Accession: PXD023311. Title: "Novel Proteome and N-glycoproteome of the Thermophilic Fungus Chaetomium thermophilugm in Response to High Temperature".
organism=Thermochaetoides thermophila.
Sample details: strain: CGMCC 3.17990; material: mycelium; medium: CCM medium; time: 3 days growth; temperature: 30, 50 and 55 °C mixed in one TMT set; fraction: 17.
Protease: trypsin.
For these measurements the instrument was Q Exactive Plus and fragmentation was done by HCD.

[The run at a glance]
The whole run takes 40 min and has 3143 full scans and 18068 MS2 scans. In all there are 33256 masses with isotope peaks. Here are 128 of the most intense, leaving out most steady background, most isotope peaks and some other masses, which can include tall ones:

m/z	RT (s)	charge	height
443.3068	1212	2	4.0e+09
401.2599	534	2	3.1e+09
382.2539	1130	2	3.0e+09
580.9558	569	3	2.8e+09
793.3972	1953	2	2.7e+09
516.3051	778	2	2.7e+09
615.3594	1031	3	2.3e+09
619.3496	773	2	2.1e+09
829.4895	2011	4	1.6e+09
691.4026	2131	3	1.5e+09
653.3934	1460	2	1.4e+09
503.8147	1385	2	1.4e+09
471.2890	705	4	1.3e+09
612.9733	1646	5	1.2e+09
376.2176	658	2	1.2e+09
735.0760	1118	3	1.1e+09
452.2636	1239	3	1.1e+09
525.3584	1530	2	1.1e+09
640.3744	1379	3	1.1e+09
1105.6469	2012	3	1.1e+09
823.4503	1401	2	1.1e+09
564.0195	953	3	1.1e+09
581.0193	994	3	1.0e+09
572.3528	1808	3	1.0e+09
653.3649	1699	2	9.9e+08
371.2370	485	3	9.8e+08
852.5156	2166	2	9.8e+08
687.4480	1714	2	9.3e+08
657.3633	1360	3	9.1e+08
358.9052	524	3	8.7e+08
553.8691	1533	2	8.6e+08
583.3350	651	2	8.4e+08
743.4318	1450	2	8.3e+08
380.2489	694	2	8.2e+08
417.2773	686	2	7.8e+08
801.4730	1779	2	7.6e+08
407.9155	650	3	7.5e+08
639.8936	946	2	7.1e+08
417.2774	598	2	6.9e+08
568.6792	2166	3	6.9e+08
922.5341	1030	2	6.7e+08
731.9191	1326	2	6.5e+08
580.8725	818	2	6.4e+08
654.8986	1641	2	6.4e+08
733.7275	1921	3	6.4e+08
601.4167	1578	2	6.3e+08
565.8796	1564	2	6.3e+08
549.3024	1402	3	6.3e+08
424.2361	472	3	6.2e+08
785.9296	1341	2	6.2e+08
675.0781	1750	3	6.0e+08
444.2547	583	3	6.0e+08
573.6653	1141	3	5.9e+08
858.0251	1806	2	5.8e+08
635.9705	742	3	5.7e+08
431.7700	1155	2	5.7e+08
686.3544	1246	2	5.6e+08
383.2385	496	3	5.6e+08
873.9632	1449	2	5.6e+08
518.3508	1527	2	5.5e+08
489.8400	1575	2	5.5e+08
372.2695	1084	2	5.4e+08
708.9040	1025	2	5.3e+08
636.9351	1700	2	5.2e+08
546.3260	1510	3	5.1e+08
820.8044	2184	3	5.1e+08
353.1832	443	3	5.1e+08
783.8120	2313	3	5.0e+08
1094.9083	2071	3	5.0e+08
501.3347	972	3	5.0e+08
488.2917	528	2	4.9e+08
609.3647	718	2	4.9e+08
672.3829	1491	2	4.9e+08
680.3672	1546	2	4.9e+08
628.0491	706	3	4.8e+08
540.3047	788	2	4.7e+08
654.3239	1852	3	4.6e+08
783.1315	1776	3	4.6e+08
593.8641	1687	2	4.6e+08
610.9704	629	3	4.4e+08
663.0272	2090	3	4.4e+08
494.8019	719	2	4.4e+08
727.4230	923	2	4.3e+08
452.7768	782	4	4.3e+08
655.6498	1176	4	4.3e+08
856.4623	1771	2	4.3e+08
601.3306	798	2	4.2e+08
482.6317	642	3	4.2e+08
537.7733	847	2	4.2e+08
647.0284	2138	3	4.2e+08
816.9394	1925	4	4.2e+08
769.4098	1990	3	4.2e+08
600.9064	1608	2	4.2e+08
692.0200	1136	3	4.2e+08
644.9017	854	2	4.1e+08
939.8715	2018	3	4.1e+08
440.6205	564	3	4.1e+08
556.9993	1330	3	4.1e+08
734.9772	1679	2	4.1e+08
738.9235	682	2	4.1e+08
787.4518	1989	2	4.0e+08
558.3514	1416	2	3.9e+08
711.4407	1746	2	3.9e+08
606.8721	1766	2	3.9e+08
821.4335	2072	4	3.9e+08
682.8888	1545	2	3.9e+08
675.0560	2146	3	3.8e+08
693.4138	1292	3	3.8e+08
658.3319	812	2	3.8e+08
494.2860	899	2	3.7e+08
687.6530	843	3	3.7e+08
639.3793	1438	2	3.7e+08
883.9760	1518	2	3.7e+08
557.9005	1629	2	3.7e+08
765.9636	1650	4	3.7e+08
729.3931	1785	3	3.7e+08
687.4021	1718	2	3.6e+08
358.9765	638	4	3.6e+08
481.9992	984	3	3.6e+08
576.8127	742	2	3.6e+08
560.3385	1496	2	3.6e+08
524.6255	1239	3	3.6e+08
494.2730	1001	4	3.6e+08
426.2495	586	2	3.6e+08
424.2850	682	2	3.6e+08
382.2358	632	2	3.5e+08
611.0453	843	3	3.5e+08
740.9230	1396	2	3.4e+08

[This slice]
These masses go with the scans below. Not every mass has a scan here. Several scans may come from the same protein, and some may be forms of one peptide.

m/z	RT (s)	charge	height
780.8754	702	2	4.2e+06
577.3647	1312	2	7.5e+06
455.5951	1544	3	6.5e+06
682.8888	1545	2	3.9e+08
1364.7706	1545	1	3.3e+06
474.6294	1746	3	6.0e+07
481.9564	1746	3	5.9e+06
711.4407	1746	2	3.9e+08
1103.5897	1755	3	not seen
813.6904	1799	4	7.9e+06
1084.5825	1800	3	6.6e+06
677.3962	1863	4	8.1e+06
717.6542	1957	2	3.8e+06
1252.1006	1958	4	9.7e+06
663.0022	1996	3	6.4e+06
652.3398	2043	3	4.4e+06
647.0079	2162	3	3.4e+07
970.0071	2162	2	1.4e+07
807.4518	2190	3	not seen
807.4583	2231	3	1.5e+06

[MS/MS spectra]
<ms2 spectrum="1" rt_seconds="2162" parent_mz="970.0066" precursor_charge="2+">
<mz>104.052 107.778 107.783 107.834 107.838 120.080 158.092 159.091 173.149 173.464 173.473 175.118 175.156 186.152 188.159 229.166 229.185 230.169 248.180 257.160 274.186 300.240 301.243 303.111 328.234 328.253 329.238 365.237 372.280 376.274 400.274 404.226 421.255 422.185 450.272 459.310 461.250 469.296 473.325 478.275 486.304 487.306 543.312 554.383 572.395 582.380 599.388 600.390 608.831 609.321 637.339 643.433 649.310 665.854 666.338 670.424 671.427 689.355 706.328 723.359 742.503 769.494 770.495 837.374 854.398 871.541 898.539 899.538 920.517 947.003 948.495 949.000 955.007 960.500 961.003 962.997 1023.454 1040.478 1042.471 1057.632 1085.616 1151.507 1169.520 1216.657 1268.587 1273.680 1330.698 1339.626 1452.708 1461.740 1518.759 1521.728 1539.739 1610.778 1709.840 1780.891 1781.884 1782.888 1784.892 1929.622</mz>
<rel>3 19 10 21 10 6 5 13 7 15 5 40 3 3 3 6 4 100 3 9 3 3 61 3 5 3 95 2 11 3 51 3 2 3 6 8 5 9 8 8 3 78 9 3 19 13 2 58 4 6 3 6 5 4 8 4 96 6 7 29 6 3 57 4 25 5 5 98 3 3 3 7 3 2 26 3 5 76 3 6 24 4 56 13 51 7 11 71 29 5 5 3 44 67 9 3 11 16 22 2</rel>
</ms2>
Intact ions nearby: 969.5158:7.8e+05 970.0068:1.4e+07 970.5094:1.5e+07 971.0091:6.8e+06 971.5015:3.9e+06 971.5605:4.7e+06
Possible peptides:
1. (+229.16)-VASLAVEWMGGMGFVR (high)
Peak identities: M immonium at 104.052, F immonium at 120.080, y1-NH3 at 158.092, W immonium at 159.091, y1 at 175.118, intact tag at 230.169, y2-NH3 at 257.160, y2 at 274.186, a1 at 301.243, int. GGMG at 303.111, b1 at 329.238, a2 at 372.280, b2 at 400.274, y3-NH3 at 404.226, y3 at 421.255, a3 at 459.310, y4-NH3 at 461.250, b3-H2O at 469.296, y4 at 478.275, b3 at 487.306, a4 at 572.395, b4-H2O at 582.380, b4 at 600.390, y5 at 609.321, a5 at 643.433, y6-NH3 at 649.310, y6 at 666.338, b5 at 671.427, y7-NH3 at 706.328, y7 at 723.359, a6 at 742.503, b6 at 770.495, y8-NH3 at 837.374, y8 at 854.398, a7 at 871.541, b7 at 899.538, parent-H2O++ at 961.003, y9-NH3 at 1023.454, y9 at 1040.478, b8 at 1085.616, y10-H2O at 1151.507, y10 at 1169.520, b9 at 1216.657, y11 at 1268.587, b10 at 1273.680, b11 at 1330.698, y12 at 1339.626, y13 at 1452.708, b12 at 1461.740, b13 at 1518.759, y14-H2O at 1521.728, y14 at 1539.739, y15 at 1610.778

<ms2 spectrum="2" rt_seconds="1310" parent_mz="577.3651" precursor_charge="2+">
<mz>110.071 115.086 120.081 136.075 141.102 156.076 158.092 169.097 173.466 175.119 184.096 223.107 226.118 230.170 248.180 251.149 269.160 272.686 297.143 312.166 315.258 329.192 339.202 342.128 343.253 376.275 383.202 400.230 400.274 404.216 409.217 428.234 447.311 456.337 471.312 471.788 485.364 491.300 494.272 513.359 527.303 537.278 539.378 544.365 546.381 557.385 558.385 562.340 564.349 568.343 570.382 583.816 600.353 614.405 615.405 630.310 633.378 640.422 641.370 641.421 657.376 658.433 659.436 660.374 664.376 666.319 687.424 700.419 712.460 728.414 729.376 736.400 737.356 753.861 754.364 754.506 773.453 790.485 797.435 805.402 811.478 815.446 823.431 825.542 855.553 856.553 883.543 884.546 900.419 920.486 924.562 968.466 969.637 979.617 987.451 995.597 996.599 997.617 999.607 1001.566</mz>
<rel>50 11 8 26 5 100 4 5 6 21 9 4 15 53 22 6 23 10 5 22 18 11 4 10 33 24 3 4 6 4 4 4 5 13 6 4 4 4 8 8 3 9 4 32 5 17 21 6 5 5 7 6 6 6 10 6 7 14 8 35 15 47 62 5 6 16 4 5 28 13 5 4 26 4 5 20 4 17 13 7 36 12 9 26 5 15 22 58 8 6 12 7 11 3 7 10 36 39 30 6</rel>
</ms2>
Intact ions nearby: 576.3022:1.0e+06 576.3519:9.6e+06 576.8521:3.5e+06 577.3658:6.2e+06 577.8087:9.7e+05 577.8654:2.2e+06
Possible peptides:
1. (+229.16)-IGLGAIAPGR (high)
Peak identities: y1-NH3 at 158.092, y1 at 175.119, intact tag at 230.170, y3-NH3 at 312.166, a1 at 315.258, y3 at 329.192, b1 at 343.253, y4-NH3 at 383.202, y4 at 400.230, b2 at 400.274, a3 at 485.364, b3 at 513.359, b4 at 570.382, y7 at 641.370, b5 at 641.421, b6 at 754.506, y9 at 811.478, b7 at 825.542, b9 at 979.617

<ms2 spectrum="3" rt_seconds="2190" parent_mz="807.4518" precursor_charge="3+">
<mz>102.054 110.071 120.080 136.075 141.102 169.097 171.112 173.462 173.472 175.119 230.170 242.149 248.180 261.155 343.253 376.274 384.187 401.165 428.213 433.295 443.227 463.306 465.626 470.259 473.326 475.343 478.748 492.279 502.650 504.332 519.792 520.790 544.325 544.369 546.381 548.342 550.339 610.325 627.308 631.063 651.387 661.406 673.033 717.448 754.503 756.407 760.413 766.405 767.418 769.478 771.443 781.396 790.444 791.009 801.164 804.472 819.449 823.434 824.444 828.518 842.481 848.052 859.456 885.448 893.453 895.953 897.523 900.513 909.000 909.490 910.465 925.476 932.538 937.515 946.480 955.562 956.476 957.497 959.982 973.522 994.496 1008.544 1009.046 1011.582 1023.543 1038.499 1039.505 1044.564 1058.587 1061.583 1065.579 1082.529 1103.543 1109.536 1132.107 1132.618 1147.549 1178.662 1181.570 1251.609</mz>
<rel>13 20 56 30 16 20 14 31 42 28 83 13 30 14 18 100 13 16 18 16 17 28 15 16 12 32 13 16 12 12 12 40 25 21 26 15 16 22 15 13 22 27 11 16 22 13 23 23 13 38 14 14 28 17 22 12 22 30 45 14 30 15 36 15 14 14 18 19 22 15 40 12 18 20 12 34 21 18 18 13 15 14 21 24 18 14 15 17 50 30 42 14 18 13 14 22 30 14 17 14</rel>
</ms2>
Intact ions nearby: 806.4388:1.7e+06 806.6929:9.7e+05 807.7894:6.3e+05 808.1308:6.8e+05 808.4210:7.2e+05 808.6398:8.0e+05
Possible peptides:
1. (+229.16)-IGIGAQMTGLALGAFEN(+0.98)AVK(+229.16) (fairly high)
Peak identities: E immonium at 102.054, F immonium at 120.080, intact tag at 230.170, int. IGA at 242.149, b1 at 343.253, y1 at 376.274, y2 at 475.343, y3 at 546.381, y4 at 661.406, b6 at 769.478, y5 at 790.444, b7 at 900.513, y6 at 937.515, y7 at 1008.544, b9 at 1058.587, y8 at 1065.579, y9 at 1178.662

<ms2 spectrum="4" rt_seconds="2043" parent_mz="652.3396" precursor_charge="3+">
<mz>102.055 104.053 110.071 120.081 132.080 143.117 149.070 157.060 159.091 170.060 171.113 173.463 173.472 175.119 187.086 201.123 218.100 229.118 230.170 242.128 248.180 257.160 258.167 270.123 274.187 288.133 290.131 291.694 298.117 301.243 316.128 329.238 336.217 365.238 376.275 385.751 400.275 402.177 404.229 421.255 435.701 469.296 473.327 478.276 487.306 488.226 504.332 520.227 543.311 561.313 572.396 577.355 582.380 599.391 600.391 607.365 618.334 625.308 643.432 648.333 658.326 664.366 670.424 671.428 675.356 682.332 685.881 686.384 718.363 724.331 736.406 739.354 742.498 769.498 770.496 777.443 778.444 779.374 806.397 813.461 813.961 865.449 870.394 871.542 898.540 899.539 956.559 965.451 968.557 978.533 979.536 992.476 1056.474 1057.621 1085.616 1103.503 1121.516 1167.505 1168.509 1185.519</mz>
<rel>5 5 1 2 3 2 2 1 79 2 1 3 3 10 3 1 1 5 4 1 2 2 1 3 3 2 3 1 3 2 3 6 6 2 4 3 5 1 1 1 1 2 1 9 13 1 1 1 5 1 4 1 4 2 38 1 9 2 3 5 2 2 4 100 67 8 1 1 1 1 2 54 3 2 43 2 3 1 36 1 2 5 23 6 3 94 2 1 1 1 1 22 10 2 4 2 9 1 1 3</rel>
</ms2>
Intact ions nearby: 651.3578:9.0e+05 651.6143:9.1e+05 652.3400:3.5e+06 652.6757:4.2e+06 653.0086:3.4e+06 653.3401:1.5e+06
Against scan 1, the neutral mass is about 16.00 Da heavier. The peaks in common include that scan's b5, b6, b7, b8, y1, y2, y3 and y4. Moved by the same mass: that scan's y5 to 625.308, y6 to 682.332, y7 to 739.354, y8 to 870.394, y9 to 1056.474.
Possible peptides:
1. (+229.16)-VASLAVEWMGGM(+15.99)GFVR (high)
Peak identities: E immonium at 102.055, M immonium at 104.053, F immonium at 120.081, int. AV-CO at 143.117, W immonium at 159.091, int. AV at 171.113, y1 at 175.119, int. SL at 201.123, int. VE at 229.118, intact tag at 230.170, y2-NH3 at 257.160, y2 at 274.187, int. EW-CO at 288.133, int. EW-H2O at 298.117, a1 at 301.243, int. EW at 316.128, b1 at 329.238, b2 at 400.275, y3-NH3 at 404.229, y3 at 421.255, y8++ at 435.701, b3-H2O at 469.296, y4 at 478.276, b3 at 487.306, y9-NH3++ at 520.227, y5-CH4SO at 561.313, a4 at 572.396, b4-H2O at 582.380, b4 at 600.391, y6-CH4SO at 618.334, y5 at 625.308, a5 at 643.432, b5 at 671.428, y7-CH4SO at 675.356, y6 at 682.332, y7 at 739.354, a6 at 742.498, b6 at 770.496, y8-CH4SO at 806.397, y8 at 870.394, a7 at 871.542, b7 at 899.539, y9-CH4SO at 992.476, y9 at 1056.474, a8 at 1057.621, b8 at 1085.616, y10-CH4SO at 1121.516, y10-H2O at 1167.505, y10-H2O iso1 at 1168.509, y10 at 1185.519

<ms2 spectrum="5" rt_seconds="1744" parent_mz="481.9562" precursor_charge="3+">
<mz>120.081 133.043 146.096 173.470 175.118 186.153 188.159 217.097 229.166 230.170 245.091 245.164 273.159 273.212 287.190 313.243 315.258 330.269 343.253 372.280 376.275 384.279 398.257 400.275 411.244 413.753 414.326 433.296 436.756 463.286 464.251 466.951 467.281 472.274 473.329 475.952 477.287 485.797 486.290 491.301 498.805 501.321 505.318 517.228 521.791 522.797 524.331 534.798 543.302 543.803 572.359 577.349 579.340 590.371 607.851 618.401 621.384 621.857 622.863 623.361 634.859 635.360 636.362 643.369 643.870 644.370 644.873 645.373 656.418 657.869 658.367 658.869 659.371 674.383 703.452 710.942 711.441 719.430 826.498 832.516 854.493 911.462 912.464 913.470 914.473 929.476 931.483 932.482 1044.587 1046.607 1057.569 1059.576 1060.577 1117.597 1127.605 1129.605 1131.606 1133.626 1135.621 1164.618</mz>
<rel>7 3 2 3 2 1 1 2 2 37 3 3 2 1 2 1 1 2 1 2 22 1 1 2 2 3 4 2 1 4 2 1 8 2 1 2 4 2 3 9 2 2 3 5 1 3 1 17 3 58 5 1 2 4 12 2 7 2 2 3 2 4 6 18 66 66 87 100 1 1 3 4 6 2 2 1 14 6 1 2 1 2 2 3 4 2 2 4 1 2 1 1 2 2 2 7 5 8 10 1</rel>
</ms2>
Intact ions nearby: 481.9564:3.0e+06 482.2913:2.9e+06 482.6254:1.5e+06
Possible peptides:
1. (+229.16)-GITAFIVDK(+229.16) plus a sodium ion in place of a proton (+21.982 Da), site not determined (low)
Peak identities: F immonium at 120.081, intact tag at 230.170, b1 at 287.190, a2 at 372.280, y1 at 376.275, b2 at 400.275, y5++ at 436.756, y6++ at 472.274, a3 at 473.329, parent-H2O+++ at 475.952, b3 at 501.321, y7++ at 522.797, b4 at 572.359, y8++ at 579.340, b5 at 719.430, b6 at 832.516, y5-H2O at 854.493, y7 at 1044.587

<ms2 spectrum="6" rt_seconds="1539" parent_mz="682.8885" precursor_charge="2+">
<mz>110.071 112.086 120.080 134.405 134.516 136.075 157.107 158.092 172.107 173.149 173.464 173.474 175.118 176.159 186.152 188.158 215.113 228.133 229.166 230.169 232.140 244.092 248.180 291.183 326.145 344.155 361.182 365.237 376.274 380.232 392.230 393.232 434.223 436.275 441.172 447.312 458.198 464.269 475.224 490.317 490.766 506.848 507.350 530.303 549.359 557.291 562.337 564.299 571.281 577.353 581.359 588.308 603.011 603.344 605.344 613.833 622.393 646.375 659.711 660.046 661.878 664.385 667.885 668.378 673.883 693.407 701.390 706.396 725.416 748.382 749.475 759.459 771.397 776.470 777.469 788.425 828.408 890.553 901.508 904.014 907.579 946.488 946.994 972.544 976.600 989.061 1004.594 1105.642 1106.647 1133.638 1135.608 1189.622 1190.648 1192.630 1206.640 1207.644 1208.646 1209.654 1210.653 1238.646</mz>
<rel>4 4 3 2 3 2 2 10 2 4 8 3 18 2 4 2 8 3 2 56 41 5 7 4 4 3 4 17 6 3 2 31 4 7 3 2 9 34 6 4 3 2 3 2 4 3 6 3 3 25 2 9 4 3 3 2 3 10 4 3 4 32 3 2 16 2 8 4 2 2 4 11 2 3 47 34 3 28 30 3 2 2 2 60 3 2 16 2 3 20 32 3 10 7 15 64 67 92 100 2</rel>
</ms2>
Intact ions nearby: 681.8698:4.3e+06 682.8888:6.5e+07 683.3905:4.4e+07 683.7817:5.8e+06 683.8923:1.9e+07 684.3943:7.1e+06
Possible peptides:
1. (+229.16)-YAISLLNEGR (high)
Peak identities: R-NH3 immonium at 112.086, Y immonium at 136.075, y1-H2O at 157.107, y1-NH3 at 158.092, y1 at 175.118, y2-NH3 at 215.113, int. LN at 228.133, intact tag at 230.169, y2 at 232.140, int. NE at 244.092, y3-NH3 at 344.155, y3 at 361.182, a1 at 365.237, b1 at 393.232, a2 at 436.275, y4-NH3 at 458.198, b2 at 464.269, y4 at 475.224, a3 at 549.359, y5-NH3 at 571.281, b3 at 577.353, y5 at 588.308, b4-H2O at 646.375, b4 at 664.385, parent-H2O++ at 673.883, y6 at 701.390, a5 at 749.475, b5-H2O at 759.459, y7-NH3 at 771.397, b5 at 777.469, y7 at 788.425, b6 at 890.553, y8 at 901.508, y9 at 972.544, a7 at 976.600, b7 at 1004.594, a8 at 1105.642, a8 iso1 at 1106.647, b8 at 1133.638, b9 at 1190.648

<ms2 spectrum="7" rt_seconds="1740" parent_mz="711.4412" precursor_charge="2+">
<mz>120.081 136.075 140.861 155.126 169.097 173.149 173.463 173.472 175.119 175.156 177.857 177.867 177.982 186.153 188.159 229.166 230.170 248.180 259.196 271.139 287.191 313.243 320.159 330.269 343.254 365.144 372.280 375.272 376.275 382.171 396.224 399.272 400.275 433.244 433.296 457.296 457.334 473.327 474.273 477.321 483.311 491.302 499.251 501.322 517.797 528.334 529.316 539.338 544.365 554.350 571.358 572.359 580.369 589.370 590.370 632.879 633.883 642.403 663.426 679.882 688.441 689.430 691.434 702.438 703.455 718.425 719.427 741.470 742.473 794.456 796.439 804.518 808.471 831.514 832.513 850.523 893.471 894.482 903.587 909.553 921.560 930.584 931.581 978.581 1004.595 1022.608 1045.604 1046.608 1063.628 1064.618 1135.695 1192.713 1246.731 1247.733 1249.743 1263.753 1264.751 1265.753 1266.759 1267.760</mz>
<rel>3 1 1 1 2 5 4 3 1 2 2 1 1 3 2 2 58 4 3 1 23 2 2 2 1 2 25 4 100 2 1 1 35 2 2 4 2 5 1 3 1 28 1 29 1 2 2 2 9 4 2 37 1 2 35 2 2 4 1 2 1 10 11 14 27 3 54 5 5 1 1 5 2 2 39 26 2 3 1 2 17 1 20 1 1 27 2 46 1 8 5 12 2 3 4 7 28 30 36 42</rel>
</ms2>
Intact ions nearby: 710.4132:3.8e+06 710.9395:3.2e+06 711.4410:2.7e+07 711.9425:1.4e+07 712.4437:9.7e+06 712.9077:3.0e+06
Possible peptides:
1. (+229.16)-GITAFIVDK(+229.16) (high)
Peak identities: F immonium at 120.081, intact tag at 230.170, a1 at 259.196, b1 at 287.191, int. TAF at 320.159, a2 at 372.280, y1 at 376.275, b2 at 400.275, int. ITAF at 433.244, a3 at 473.327, y2-NH3 at 474.273, b3-H2O at 483.311, y2 at 491.302, b3 at 501.322, a4 at 544.365, b4-H2O at 554.350, b4 at 572.359, y3 at 590.370, a5 at 691.434, parent-H2O++ at 702.438, y4 at 703.455, b5 at 719.427, a6 at 804.518, b6 at 832.513, y5 at 850.523, a7 at 903.587, y6 at 921.560, b7 at 931.581, y7-H2O at 1004.595, y7 at 1022.608, b8 at 1046.608, y8 at 1135.695

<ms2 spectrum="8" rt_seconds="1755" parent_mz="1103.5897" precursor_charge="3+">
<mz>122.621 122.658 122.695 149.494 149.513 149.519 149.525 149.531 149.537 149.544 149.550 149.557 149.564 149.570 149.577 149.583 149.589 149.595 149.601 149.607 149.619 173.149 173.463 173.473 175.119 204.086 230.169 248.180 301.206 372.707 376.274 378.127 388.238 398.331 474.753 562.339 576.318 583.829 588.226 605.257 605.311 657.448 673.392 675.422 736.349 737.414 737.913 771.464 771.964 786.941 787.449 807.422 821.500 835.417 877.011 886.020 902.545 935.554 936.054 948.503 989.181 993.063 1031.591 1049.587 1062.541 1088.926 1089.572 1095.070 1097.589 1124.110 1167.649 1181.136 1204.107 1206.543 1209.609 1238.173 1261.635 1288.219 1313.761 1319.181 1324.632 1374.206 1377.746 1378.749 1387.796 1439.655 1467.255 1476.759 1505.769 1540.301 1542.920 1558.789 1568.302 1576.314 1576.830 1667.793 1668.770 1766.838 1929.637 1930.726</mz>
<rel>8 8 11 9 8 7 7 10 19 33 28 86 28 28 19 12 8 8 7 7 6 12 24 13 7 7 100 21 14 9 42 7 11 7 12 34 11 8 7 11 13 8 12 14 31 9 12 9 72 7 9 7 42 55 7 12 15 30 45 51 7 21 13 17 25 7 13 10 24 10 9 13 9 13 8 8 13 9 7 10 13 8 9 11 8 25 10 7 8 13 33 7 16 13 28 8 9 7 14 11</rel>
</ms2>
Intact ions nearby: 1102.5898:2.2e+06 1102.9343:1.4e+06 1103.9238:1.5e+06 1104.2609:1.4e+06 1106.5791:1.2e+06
Possible peptides:
1. (+229.16)-ASSTC(+57.02)VLNFDDVEVPK(+229.16)E(+57.02)NLLGEK(+229.16) (low)
Peak identities: intact tag at 230.169, b1 at 301.206, y1 at 376.274, int. FDD at 378.127, b2 at 388.238, y3 at 562.339, b4 at 576.318, y4 at 675.422, b5 at 736.349, y9++ at 771.964, a6 at 807.422, y10++ at 821.500, b6 at 835.417, y11-H2O++ at 877.011, y11++ at 886.020, y6 at 902.545, y12++ at 935.554, y12++ iso1 at 936.054, b7 at 948.503, y13++ at 993.063, b8 at 1062.541, parent-H2O+++ at 1097.589, y15++ at 1124.110, y16++ at 1181.136, b17++ at 1204.107, b9 at 1209.609, b10 at 1324.632, b20++ at 1374.206, b11 at 1439.655, b22++ at 1467.255, y9 at 1542.920, b14 at 1766.838

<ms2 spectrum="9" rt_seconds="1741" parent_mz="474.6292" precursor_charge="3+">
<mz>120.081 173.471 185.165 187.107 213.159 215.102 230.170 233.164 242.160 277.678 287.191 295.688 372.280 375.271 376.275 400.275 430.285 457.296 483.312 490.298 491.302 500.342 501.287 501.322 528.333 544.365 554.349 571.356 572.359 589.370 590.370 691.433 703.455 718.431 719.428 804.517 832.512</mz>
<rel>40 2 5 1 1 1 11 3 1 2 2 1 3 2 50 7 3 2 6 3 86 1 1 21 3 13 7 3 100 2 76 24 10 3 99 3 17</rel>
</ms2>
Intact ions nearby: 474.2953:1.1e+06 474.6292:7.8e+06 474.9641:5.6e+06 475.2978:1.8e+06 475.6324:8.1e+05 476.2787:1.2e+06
Same neutral mass as scan 7, at another charge and at about the same time. Recurring here: scan 7's b3, b4, b5, b6, y1, y2, y3 and y4.
Possible peptides:
1. (+229.16)-GITAFIVDK(+229.16) (high)
Peak identities: F immonium at 120.081, int. IV-CO at 185.165, int. VD-CO at 187.107, int. IV at 213.159, int. VD at 215.102, intact tag at 230.170, b1 at 287.191, y3++ at 295.688, a2 at 372.280, y1 at 376.275, b2 at 400.275, b3-H2O at 483.312, y2 at 491.302, b3 at 501.322, a4 at 544.365, b4-H2O at 554.349, b4 at 572.359, y3 at 590.370, a5 at 691.433, y4 at 703.455, b5 at 719.428, a6 at 804.517, b6 at 832.512

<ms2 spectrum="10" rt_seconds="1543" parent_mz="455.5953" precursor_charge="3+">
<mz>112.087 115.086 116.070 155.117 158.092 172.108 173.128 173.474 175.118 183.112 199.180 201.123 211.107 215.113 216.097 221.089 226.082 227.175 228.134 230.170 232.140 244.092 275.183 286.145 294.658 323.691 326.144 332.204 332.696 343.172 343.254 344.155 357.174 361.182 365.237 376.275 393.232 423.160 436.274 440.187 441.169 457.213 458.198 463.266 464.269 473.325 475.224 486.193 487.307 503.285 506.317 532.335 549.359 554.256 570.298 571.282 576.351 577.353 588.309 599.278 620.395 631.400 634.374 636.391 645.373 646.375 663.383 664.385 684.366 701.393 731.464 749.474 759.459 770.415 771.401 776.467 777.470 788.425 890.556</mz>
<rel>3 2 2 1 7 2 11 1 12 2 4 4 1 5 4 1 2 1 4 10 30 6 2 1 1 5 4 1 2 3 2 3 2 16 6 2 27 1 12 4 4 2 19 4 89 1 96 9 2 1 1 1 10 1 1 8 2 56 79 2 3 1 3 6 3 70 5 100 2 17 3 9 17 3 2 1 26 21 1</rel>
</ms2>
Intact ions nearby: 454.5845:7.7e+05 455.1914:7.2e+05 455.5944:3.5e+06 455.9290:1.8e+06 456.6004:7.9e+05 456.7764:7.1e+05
The same neutral mass as scan 6, at another charge and at about the same time. Recurring here: that scan's b6, y1, y2, y3, y4, y5, y6 and y7.
Possible peptides:
1. (+229.16)-YAISLLNEGR (high)
Peak identities: R-NH3 immonium at 112.087, y1-NH3 at 158.092, int. IS-CO at 173.128, y1 at 175.118, int. IS-H2O at 183.112, int. LL-CO at 199.180, int. IS at 201.123, y2-NH3 at 215.113, int. NE-CO at 216.097, int. NE-H2O at 226.082, int. LL at 227.175, int. LN at 228.134, intact tag at 230.170, y2 at 232.140, int. NE at 244.092, y5-NH3++ at 286.145, y5++ at 294.658, y3-H2O at 343.172, y3-NH3 at 344.155, int. LNE at 357.174, y3 at 361.182, a1 at 365.237, b1 at 393.232, a2 at 436.274, y4-H2O at 457.213, y4-NH3 at 458.198, b2 at 464.269, y4 at 475.224, a3 at 549.359, y5-H2O at 570.298, y5-NH3 at 571.282, b3 at 577.353, y5 at 588.309, a4 at 636.391, b4-H2O at 646.375, b4 at 664.385, y6-NH3 at 684.366, y6 at 701.393, a5 at 749.474, b5-H2O at 759.459, y7-H2O at 770.415, y7-NH3 at 771.401, b5 at 777.470, y7 at 788.425, b6 at 890.556

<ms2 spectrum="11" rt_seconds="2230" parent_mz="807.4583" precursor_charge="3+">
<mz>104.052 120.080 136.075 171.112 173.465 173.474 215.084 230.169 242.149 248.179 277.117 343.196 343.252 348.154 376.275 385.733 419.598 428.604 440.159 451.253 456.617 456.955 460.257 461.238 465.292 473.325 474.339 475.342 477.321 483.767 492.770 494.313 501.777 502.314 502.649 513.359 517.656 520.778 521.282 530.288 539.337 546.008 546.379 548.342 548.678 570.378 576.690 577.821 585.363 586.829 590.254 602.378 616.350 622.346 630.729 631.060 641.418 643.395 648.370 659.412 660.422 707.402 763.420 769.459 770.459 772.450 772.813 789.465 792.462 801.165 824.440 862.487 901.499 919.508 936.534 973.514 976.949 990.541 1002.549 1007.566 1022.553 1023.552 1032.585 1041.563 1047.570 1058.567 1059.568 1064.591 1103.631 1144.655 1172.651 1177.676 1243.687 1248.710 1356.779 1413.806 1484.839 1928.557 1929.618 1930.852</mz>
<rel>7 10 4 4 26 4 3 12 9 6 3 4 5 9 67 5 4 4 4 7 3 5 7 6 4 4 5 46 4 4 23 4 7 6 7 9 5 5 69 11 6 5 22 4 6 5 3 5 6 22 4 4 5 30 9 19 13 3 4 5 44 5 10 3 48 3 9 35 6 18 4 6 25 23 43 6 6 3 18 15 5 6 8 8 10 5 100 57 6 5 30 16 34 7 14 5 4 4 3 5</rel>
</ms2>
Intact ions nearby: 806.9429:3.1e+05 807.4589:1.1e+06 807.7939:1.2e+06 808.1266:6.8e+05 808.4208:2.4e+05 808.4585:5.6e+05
The same precursor as scan 3. A modification may sit on another residue here, which would move the fragments between the two sites. Shared peaks include scan 3's b1, y1, y2 and y3.
Possible peptides:
1. (+229.16)-IGIGAQ(+0.98)MTGLALGAFENAVK(+229.16) (high)
Peak identities: M immonium at 104.052, F immonium at 120.080, int. GI at 171.112, intact tag at 230.169, int. IGA at 242.149, int. FE at 277.117, int. TGLA at 343.196, b1 at 343.252, int. AFE at 348.154, y1 at 376.275, y6-NH3++ at 460.257, y2 at 475.342, b3 at 513.359, y3 at 546.379, b4 at 570.378, y10-NH3++ at 616.350, b5 at 641.418, y4-NH3 at 643.395, y4 at 660.422, b6 at 770.459, y5 at 789.465, b7 at 901.499, y6-NH3 at 919.508, y6 at 936.534, y7-NH3 at 990.541, b8 at 1002.549, y7 at 1007.566, b9-H2O at 1041.563, y8-NH3 at 1047.570, b9 at 1059.568, y8 at 1064.591, a10 at 1144.655, b10 at 1172.651, y9 at 1177.676, b11 at 1243.687, y10 at 1248.710, b12 at 1356.779, b13 at 1413.806, b14 at 1484.839

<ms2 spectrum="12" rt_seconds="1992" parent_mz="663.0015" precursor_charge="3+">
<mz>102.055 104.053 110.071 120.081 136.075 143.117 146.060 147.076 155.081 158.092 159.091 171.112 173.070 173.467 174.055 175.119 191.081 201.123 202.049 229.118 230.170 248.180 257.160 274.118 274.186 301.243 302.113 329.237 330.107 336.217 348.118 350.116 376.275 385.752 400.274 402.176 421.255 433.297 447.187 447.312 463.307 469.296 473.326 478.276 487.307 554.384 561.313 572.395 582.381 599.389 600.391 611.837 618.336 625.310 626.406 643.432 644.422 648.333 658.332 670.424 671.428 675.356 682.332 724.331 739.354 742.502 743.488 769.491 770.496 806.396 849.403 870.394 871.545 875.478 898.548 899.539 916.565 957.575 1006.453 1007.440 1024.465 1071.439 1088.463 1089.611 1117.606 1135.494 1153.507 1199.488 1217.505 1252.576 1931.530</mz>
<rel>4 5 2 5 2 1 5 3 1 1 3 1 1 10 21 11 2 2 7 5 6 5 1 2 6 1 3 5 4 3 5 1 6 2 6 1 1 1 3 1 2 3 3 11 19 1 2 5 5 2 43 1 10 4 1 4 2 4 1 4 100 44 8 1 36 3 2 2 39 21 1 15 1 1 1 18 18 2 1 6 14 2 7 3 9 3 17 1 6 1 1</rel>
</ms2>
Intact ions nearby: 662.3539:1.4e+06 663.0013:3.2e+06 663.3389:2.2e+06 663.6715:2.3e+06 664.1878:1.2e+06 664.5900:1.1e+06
Against scan 4, the neutral mass is about 31.99 Da heavier. Shared peaks include that scan's y1, y2, y3, y4, y5, y6, y7 and y8. Moved by the same mass: scan 4's b8 to 1117.606, y9 to 1088.463, y10 to 1217.505.
Possible peptides:
1. (+229.16)-VASLAVEW(+31.99)MGGM(+15.99)GFVR (fairly high)
Peak identities: E immonium at 102.055, M immonium at 104.053, F immonium at 120.081, int. AV-CO at 143.117, y1-NH3 at 158.092, W immonium at 159.091, int. AV at 171.112, y1 at 175.119, int. SL at 201.123, int. VE at 229.118, intact tag at 230.170, y2-NH3 at 257.160, y2 at 274.186, a1 at 301.243, b1 at 329.237, int. EW(+31.99)-H2O at 330.107, int. EW(+31.99) at 348.118, int. W(+31.99)M at 350.116, b2 at 400.274, y3 at 421.255, int. VEW(+31.99) at 447.187, b3-H2O at 469.296, y4 at 478.276, b3 at 487.307, y5-CH4SO at 561.313, a4 at 572.395, b4-H2O at 582.381, b4 at 600.391, y6-CH4SO at 618.336, y5 at 625.310, a5 at 643.432, b5 at 671.428, y7-CH4SO at 675.356, y6 at 682.332, y7 at 739.354, a6 at 742.502, b6 at 770.496, y8-CH4SO at 806.396, y8 at 870.394, a7 at 871.545, b7 at 899.539, y9-CH4SO at 1024.465, y9-NH3 at 1071.439, y9 at 1088.463, a8 at 1089.611, b8 at 1117.606, y10-CH4SO at 1153.507, y10-H2O at 1199.488, y10 at 1217.505, y11-CH4SO at 1252.576

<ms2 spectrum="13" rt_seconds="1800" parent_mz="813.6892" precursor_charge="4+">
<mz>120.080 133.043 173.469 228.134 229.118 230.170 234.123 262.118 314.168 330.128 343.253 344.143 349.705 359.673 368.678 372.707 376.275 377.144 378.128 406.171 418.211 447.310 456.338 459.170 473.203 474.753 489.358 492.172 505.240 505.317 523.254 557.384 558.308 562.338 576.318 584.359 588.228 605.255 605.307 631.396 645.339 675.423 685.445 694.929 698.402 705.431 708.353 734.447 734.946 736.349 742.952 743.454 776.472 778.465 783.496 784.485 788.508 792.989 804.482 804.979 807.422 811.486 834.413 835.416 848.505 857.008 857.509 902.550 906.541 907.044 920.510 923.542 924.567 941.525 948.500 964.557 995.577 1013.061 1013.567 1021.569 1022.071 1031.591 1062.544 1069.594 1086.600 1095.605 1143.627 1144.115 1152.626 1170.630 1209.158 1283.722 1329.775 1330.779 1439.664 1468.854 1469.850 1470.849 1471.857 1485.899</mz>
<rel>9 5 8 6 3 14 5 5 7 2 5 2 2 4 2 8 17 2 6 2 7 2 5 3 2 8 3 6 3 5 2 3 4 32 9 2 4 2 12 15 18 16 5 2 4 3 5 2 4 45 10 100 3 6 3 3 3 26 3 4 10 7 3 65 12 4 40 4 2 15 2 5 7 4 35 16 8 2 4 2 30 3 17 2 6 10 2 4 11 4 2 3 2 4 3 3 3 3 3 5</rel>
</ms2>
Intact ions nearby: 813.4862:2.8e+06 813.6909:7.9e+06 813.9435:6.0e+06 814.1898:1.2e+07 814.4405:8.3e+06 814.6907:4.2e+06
Possible peptides:
1. (+229.16)-ASSTC(+57.02)VLNFDDVEVPK(+229.16)ENLLGEK(+229.16) (high)
Peak identities: F immonium at 120.080, C(cam) immonium at 133.043, int. LN at 228.134, int. VE at 229.118, intact tag at 230.170, int. NF-CO at 234.123, int. NF at 262.118, int. DDV at 330.128, int. DVE at 344.143, y1 at 376.275, int. NFD at 377.144, int. FDD at 378.128, int. DDVE at 459.170, int. NFDD at 492.172, y2 at 505.317, b4-H2O at 558.308, y3 at 562.338, b4 at 576.318, int. PK(+229.16)E at 584.359, y4 at 675.423, y8++ at 694.929, int. PK(+229.16)EN at 698.402, a5 at 708.353, y9-H2O++ at 734.447, y9-NH3++ at 734.946, b5 at 736.349, y9++ at 743.454, y5 at 788.508, y10++ at 792.989, a6 at 807.422, int. PK(+229.16)ENL at 811.486, b6 at 835.416, y11-H2O++ at 848.505, y11++ at 857.509, y6 at 902.550, y12++ at 907.044, a7 at 920.510, int. PK(+229.16)ENLL at 924.567, b7 at 948.500, y13++ at 964.557, y14-H2O++ at 1013.061, y14-H2O++ iso1 at 1013.567, y14++ at 1022.071, y7 at 1031.591, b8 at 1062.544, y15-H2O++ at 1086.600, y15++ at 1095.605, y16-H2O++ at 1143.627, y16-NH3++ at 1144.115, y16++ at 1152.626, y17++ at 1209.158, b11 at 1439.664, y9 at 1485.899
Further peaks fit a co-eluting peptide: (+229.16)-LLTQYFPSAK(+229.16)/2 at m/z 813.48, with y2 at 447.310, b2 at 456.338, b3 at 557.384, y4 at 631.396, b4 at 685.445, y5 at 778.465, y6 at 941.525, b6 at 995.577, y8 at 1170.630, y9 at 1283.722

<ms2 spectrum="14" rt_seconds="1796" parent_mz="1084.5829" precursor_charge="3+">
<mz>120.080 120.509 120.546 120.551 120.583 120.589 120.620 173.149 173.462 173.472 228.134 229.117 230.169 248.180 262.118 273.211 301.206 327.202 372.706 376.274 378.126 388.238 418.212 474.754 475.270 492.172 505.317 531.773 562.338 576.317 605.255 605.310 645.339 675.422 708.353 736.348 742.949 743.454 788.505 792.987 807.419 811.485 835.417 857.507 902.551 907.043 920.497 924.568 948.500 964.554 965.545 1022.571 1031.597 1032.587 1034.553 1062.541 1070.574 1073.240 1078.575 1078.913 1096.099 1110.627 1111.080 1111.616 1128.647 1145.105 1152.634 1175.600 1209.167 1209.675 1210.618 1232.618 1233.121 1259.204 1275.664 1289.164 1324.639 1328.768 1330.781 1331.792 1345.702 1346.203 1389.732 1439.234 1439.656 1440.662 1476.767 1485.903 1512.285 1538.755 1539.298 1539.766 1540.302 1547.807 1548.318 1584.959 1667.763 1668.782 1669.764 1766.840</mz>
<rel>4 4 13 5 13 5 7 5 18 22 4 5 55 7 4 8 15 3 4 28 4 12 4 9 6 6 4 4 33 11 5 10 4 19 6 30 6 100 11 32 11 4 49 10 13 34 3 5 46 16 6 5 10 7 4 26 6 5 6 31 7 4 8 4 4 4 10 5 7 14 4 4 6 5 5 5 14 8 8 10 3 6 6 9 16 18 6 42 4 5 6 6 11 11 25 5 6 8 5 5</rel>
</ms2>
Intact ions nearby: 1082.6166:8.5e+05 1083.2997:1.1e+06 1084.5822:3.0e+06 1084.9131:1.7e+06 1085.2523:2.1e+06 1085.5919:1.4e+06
Same neutral mass as scan 13, in a different charge state and at about the same time. Shared peaks include that scan's y9, y9++, y10++, y11++, y12++, y13++, y16++ and y17++.
Possible peptides:
1. (+229.16)-ASSTC(+57.02)VLNFDDVEVPK(+229.16)ENLLGEK(+229.16) (high)
Peak identities: F immonium at 120.080, int. LN at 228.134, int. VE at 229.117, intact tag at 230.169, int. NF at 262.118, a1 at 273.211, b1 at 301.206, int. VLN at 327.202, y1 at 376.274, int. FDD at 378.126, b2 at 388.238, b3 at 475.270, int. NFDD at 492.172, y2 at 505.317, y3 at 562.338, b4 at 576.317, y4 at 675.422, a5 at 708.353, b5 at 736.348, y9++ at 743.454, y5 at 788.505, y10++ at 792.987, a6 at 807.419, int. PK(+229.16)ENL at 811.485, b6 at 835.417, y11++ at 857.507, y6 at 902.551, y12++ at 907.043, int. PK(+229.16)ENLL at 924.568, b7 at 948.500, y13++ at 964.554, y7 at 1031.597, a8 at 1034.553, b8 at 1062.541, parent-H2O+++ at 1078.575, parent-NH3+++ at 1078.913, b16++ at 1111.080, y16++ at 1152.634, b17++ at 1175.600, y17++ at 1209.167, y17++ iso1 at 1209.675, b18++ at 1232.618, b18++ iso1 at 1233.121, b19++ at 1289.164, b10 at 1324.639, b20++ at 1345.702, b20++ iso1 at 1346.203, b11 at 1439.656, b11 iso1 at 1440.662, y9 at 1485.903, y10 at 1584.959, b13 at 1667.763, b14 at 1766.840

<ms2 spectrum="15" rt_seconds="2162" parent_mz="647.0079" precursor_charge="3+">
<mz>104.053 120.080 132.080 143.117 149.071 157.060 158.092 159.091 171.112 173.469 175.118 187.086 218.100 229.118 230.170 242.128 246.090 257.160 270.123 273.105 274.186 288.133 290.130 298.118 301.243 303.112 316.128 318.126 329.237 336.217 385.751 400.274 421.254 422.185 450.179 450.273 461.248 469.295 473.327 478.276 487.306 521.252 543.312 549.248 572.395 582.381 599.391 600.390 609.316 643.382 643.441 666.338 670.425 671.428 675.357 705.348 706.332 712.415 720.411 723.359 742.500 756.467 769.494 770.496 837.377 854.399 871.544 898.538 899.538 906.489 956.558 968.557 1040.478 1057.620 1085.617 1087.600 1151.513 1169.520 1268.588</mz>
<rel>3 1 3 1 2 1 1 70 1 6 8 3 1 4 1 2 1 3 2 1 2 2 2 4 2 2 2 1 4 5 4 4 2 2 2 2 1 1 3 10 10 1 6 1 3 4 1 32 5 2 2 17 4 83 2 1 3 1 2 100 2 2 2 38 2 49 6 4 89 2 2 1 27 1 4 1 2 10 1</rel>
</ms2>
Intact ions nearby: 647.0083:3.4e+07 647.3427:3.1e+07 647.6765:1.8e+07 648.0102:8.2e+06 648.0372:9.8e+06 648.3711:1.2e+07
The same neutral mass as scan 1, in a different charge state and at about the same time. Shared peaks include scan 1's y4, y5, y6, y7, y8, y9, y10 and y11.
Possible peptides:
1. (+229.16)-VASLAVEWMGGMGFVR (high)
Peak identities: M immonium at 104.053, F immonium at 120.080, int. AV-CO at 143.117, y1-NH3 at 158.092, W immonium at 159.091, int. AV at 171.112, y1 at 175.118, int. VE at 229.118, intact tag at 230.170, int. MGG at 246.090, y2-NH3 at 257.160, y2 at 274.186, int. EW-CO at 288.133, int. WM-CO at 290.130, int. EW-H2O at 298.118, a1 at 301.243, int. GGMG at 303.112, int. EW at 316.128, int. WM at 318.126, b1 at 329.237, b2 at 400.274, y3 at 421.254, y4-NH3 at 461.248, b3-H2O at 469.295, y4 at 478.276, b3 at 487.306, a4 at 572.395, b4-H2O at 582.381, b4 at 600.390, y5 at 609.316, y6 at 666.338, b5 at 671.428, y7-NH3 at 706.332, y7 at 723.359, a6 at 742.500, b6 at 770.496, y8-NH3 at 837.377, y8 at 854.399, a7 at 871.544, b7 at 899.538, y9 at 1040.478, a8 at 1057.620, b8 at 1085.617, y10-H2O at 1151.513, y10 at 1169.520, y11 at 1268.588

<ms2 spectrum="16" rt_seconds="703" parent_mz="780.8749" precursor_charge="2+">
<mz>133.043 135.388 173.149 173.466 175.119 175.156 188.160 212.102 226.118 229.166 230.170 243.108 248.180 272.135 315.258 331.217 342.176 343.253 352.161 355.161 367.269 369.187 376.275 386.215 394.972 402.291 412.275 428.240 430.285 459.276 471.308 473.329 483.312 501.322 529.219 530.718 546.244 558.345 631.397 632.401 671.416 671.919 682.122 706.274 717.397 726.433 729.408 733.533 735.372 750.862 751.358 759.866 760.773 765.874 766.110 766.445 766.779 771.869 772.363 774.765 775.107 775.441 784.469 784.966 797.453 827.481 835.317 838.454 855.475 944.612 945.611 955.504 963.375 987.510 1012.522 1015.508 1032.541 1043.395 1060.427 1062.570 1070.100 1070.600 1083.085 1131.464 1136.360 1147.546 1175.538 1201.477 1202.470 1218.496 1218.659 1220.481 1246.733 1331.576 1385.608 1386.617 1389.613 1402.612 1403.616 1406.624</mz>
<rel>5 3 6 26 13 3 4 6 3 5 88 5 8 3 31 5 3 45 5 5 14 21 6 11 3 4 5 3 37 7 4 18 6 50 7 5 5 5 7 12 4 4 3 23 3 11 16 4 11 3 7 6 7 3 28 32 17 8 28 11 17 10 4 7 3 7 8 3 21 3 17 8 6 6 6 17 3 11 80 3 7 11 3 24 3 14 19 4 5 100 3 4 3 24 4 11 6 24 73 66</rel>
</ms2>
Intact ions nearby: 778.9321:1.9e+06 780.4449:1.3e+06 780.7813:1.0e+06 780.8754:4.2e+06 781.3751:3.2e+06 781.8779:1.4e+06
Possible peptides:
1. (+229.16)-ISAPQEC(+57.02)C(+57.02)PNR (high)
Peak identities: C(cam) immonium at 133.043, y1 at 175.119, int. PN at 212.102, int. PQ at 226.118, intact tag at 230.170, y2-NH3 at 272.135, a1 at 315.258, b1 at 343.253, int. PQE at 355.161, y3-NH3 at 369.187, y3 at 386.215, a2 at 402.291, b2-H2O at 412.275, b2 at 430.285, a3 at 473.329, b3-H2O at 483.312, b3 at 501.322, y4-NH3 at 529.219, y8++ at 530.718, y4 at 546.244, y5 at 706.274, b5 at 726.433, parent-H2O++ at 771.869, parent-NH3++ at 772.363, a6 at 827.481, y6 at 835.317, b6-NH3 at 838.454, b6 at 855.475, y7 at 963.375, a7 at 987.510, b7 at 1015.508, y8-NH3 at 1043.395, y8 at 1060.427, y9 at 1131.464, a8 at 1147.546, b8 at 1175.538, y10-NH3 at 1201.477, y10-NH3 iso1 at 1202.470, y10 at 1218.496

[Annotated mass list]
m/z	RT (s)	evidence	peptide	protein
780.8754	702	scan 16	(+229.16)-ISAPQEC(+57.02)C(+57.02)PNR	Armadillo-like helical domain-containing protein (G0RYX8)
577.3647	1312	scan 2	(+229.16)-IGLGAIAPGR	Armadillo-like helical domain-containing protein (G0RYX8)
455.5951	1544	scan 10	(+229.16)-YAISLLNEGR	Short/branched chain specific acyl-CoA dehydrogenase, mitochondrial (G0S7P9)
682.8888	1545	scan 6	(+229.16)-YAISLLNEGR	Short/branched chain specific acyl-CoA dehydrogenase, mitochondrial (G0S7P9)
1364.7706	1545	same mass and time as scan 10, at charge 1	(+229.16)-YAISLLNEGR	Short/branched chain specific acyl-CoA dehydrogenase, mitochondrial (G0S7P9)
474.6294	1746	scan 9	(+229.16)-GITAFIVDK(+229.16)	Short/branched chain specific acyl-CoA dehydrogenase, mitochondrial (G0S7P9)
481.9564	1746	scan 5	(+229.16)-GITAFIVDK(+229.16) and a sodium ion in place of a proton (+21.982 Da), position not fixed by the fragments (only a guess)	Short/branched chain specific acyl-CoA dehydrogenase, mitochondrial (G0S7P9), if the peptide is right
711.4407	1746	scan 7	(+229.16)-GITAFIVDK(+229.16)	Short/branched chain specific acyl-CoA dehydrogenase, mitochondrial (G0S7P9)
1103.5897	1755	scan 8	(+229.16)-ASSTC(+57.02)VLNFDDVEVPK(+229.16)E(+57.02)NLLGEK(+229.16) (uncertain)	Short/branched chain specific acyl-CoA dehydrogenase, mitochondrial (G0S7P9), if the peptide is right
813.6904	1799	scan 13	(+229.16)-ASSTC(+57.02)VLNFDDVEVPK(+229.16)ENLLGEK(+229.16)	Short/branched chain specific acyl-CoA dehydrogenase, mitochondrial (G0S7P9)
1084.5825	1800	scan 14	(+229.16)-ASSTC(+57.02)VLNFDDVEVPK(+229.16)ENLLGEK(+229.16)	Short/branched chain specific acyl-CoA dehydrogenase, mitochondrial (G0S7P9)
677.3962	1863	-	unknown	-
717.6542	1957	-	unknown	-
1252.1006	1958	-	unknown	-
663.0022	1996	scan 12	(+229.16)-VASLAVEW(+31.99)MGGM(+15.99)GFVR	Short/branched chain specific acyl-CoA dehydrogenase, mitochondrial (G0S7P9)
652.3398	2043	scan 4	(+229.16)-VASLAVEWMGGM(+15.99)GFVR	Short/branched chain specific acyl-CoA dehydrogenase, mitochondrial (G0S7P9)
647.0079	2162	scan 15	(+229.16)-VASLAVEWMGGMGFVR	Short/branched chain specific acyl-CoA dehydrogenase, mitochondrial (G0S7P9)
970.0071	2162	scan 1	(+229.16)-VASLAVEWMGGMGFVR	Short/branched chain specific acyl-CoA dehydrogenase, mitochondrial (G0S7P9)
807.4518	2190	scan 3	(+229.16)-IGIGAQMTGLALGAFEN(+0.98)AVK(+229.16)	Short/branched chain specific acyl-CoA dehydrogenase, mitochondrial (G0S7P9)
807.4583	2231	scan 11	(+229.16)-IGIGAQ(+0.98)MTGLALGAFENAVK(+229.16)	Short/branched chain specific acyl-CoA dehydrogenase, mitochondrial (G0S7P9)

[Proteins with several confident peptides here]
- Scans 1, 3, 4, 6, 7, 9, 10, 11, 12, 13, 14 and 15: 5 peptides of Short/branched chain specific acyl-CoA dehydrogenase, mitochondrial (CTHT_0037110, G0S7P9, Chaetomium thermophilum). These scans cover residues 232-240, 258-280, 286-315 and 383-398 of its 436 residues. Scans 5 and 8 may belong here too.
- Scans 2 and 16: 2 peptides of Armadillo-like helical domain-containing protein (CTHT_0000950, G0RYX8, Chaetomium thermophilum). These scans cover residues 140-150 and 302-311 of its 676 residues.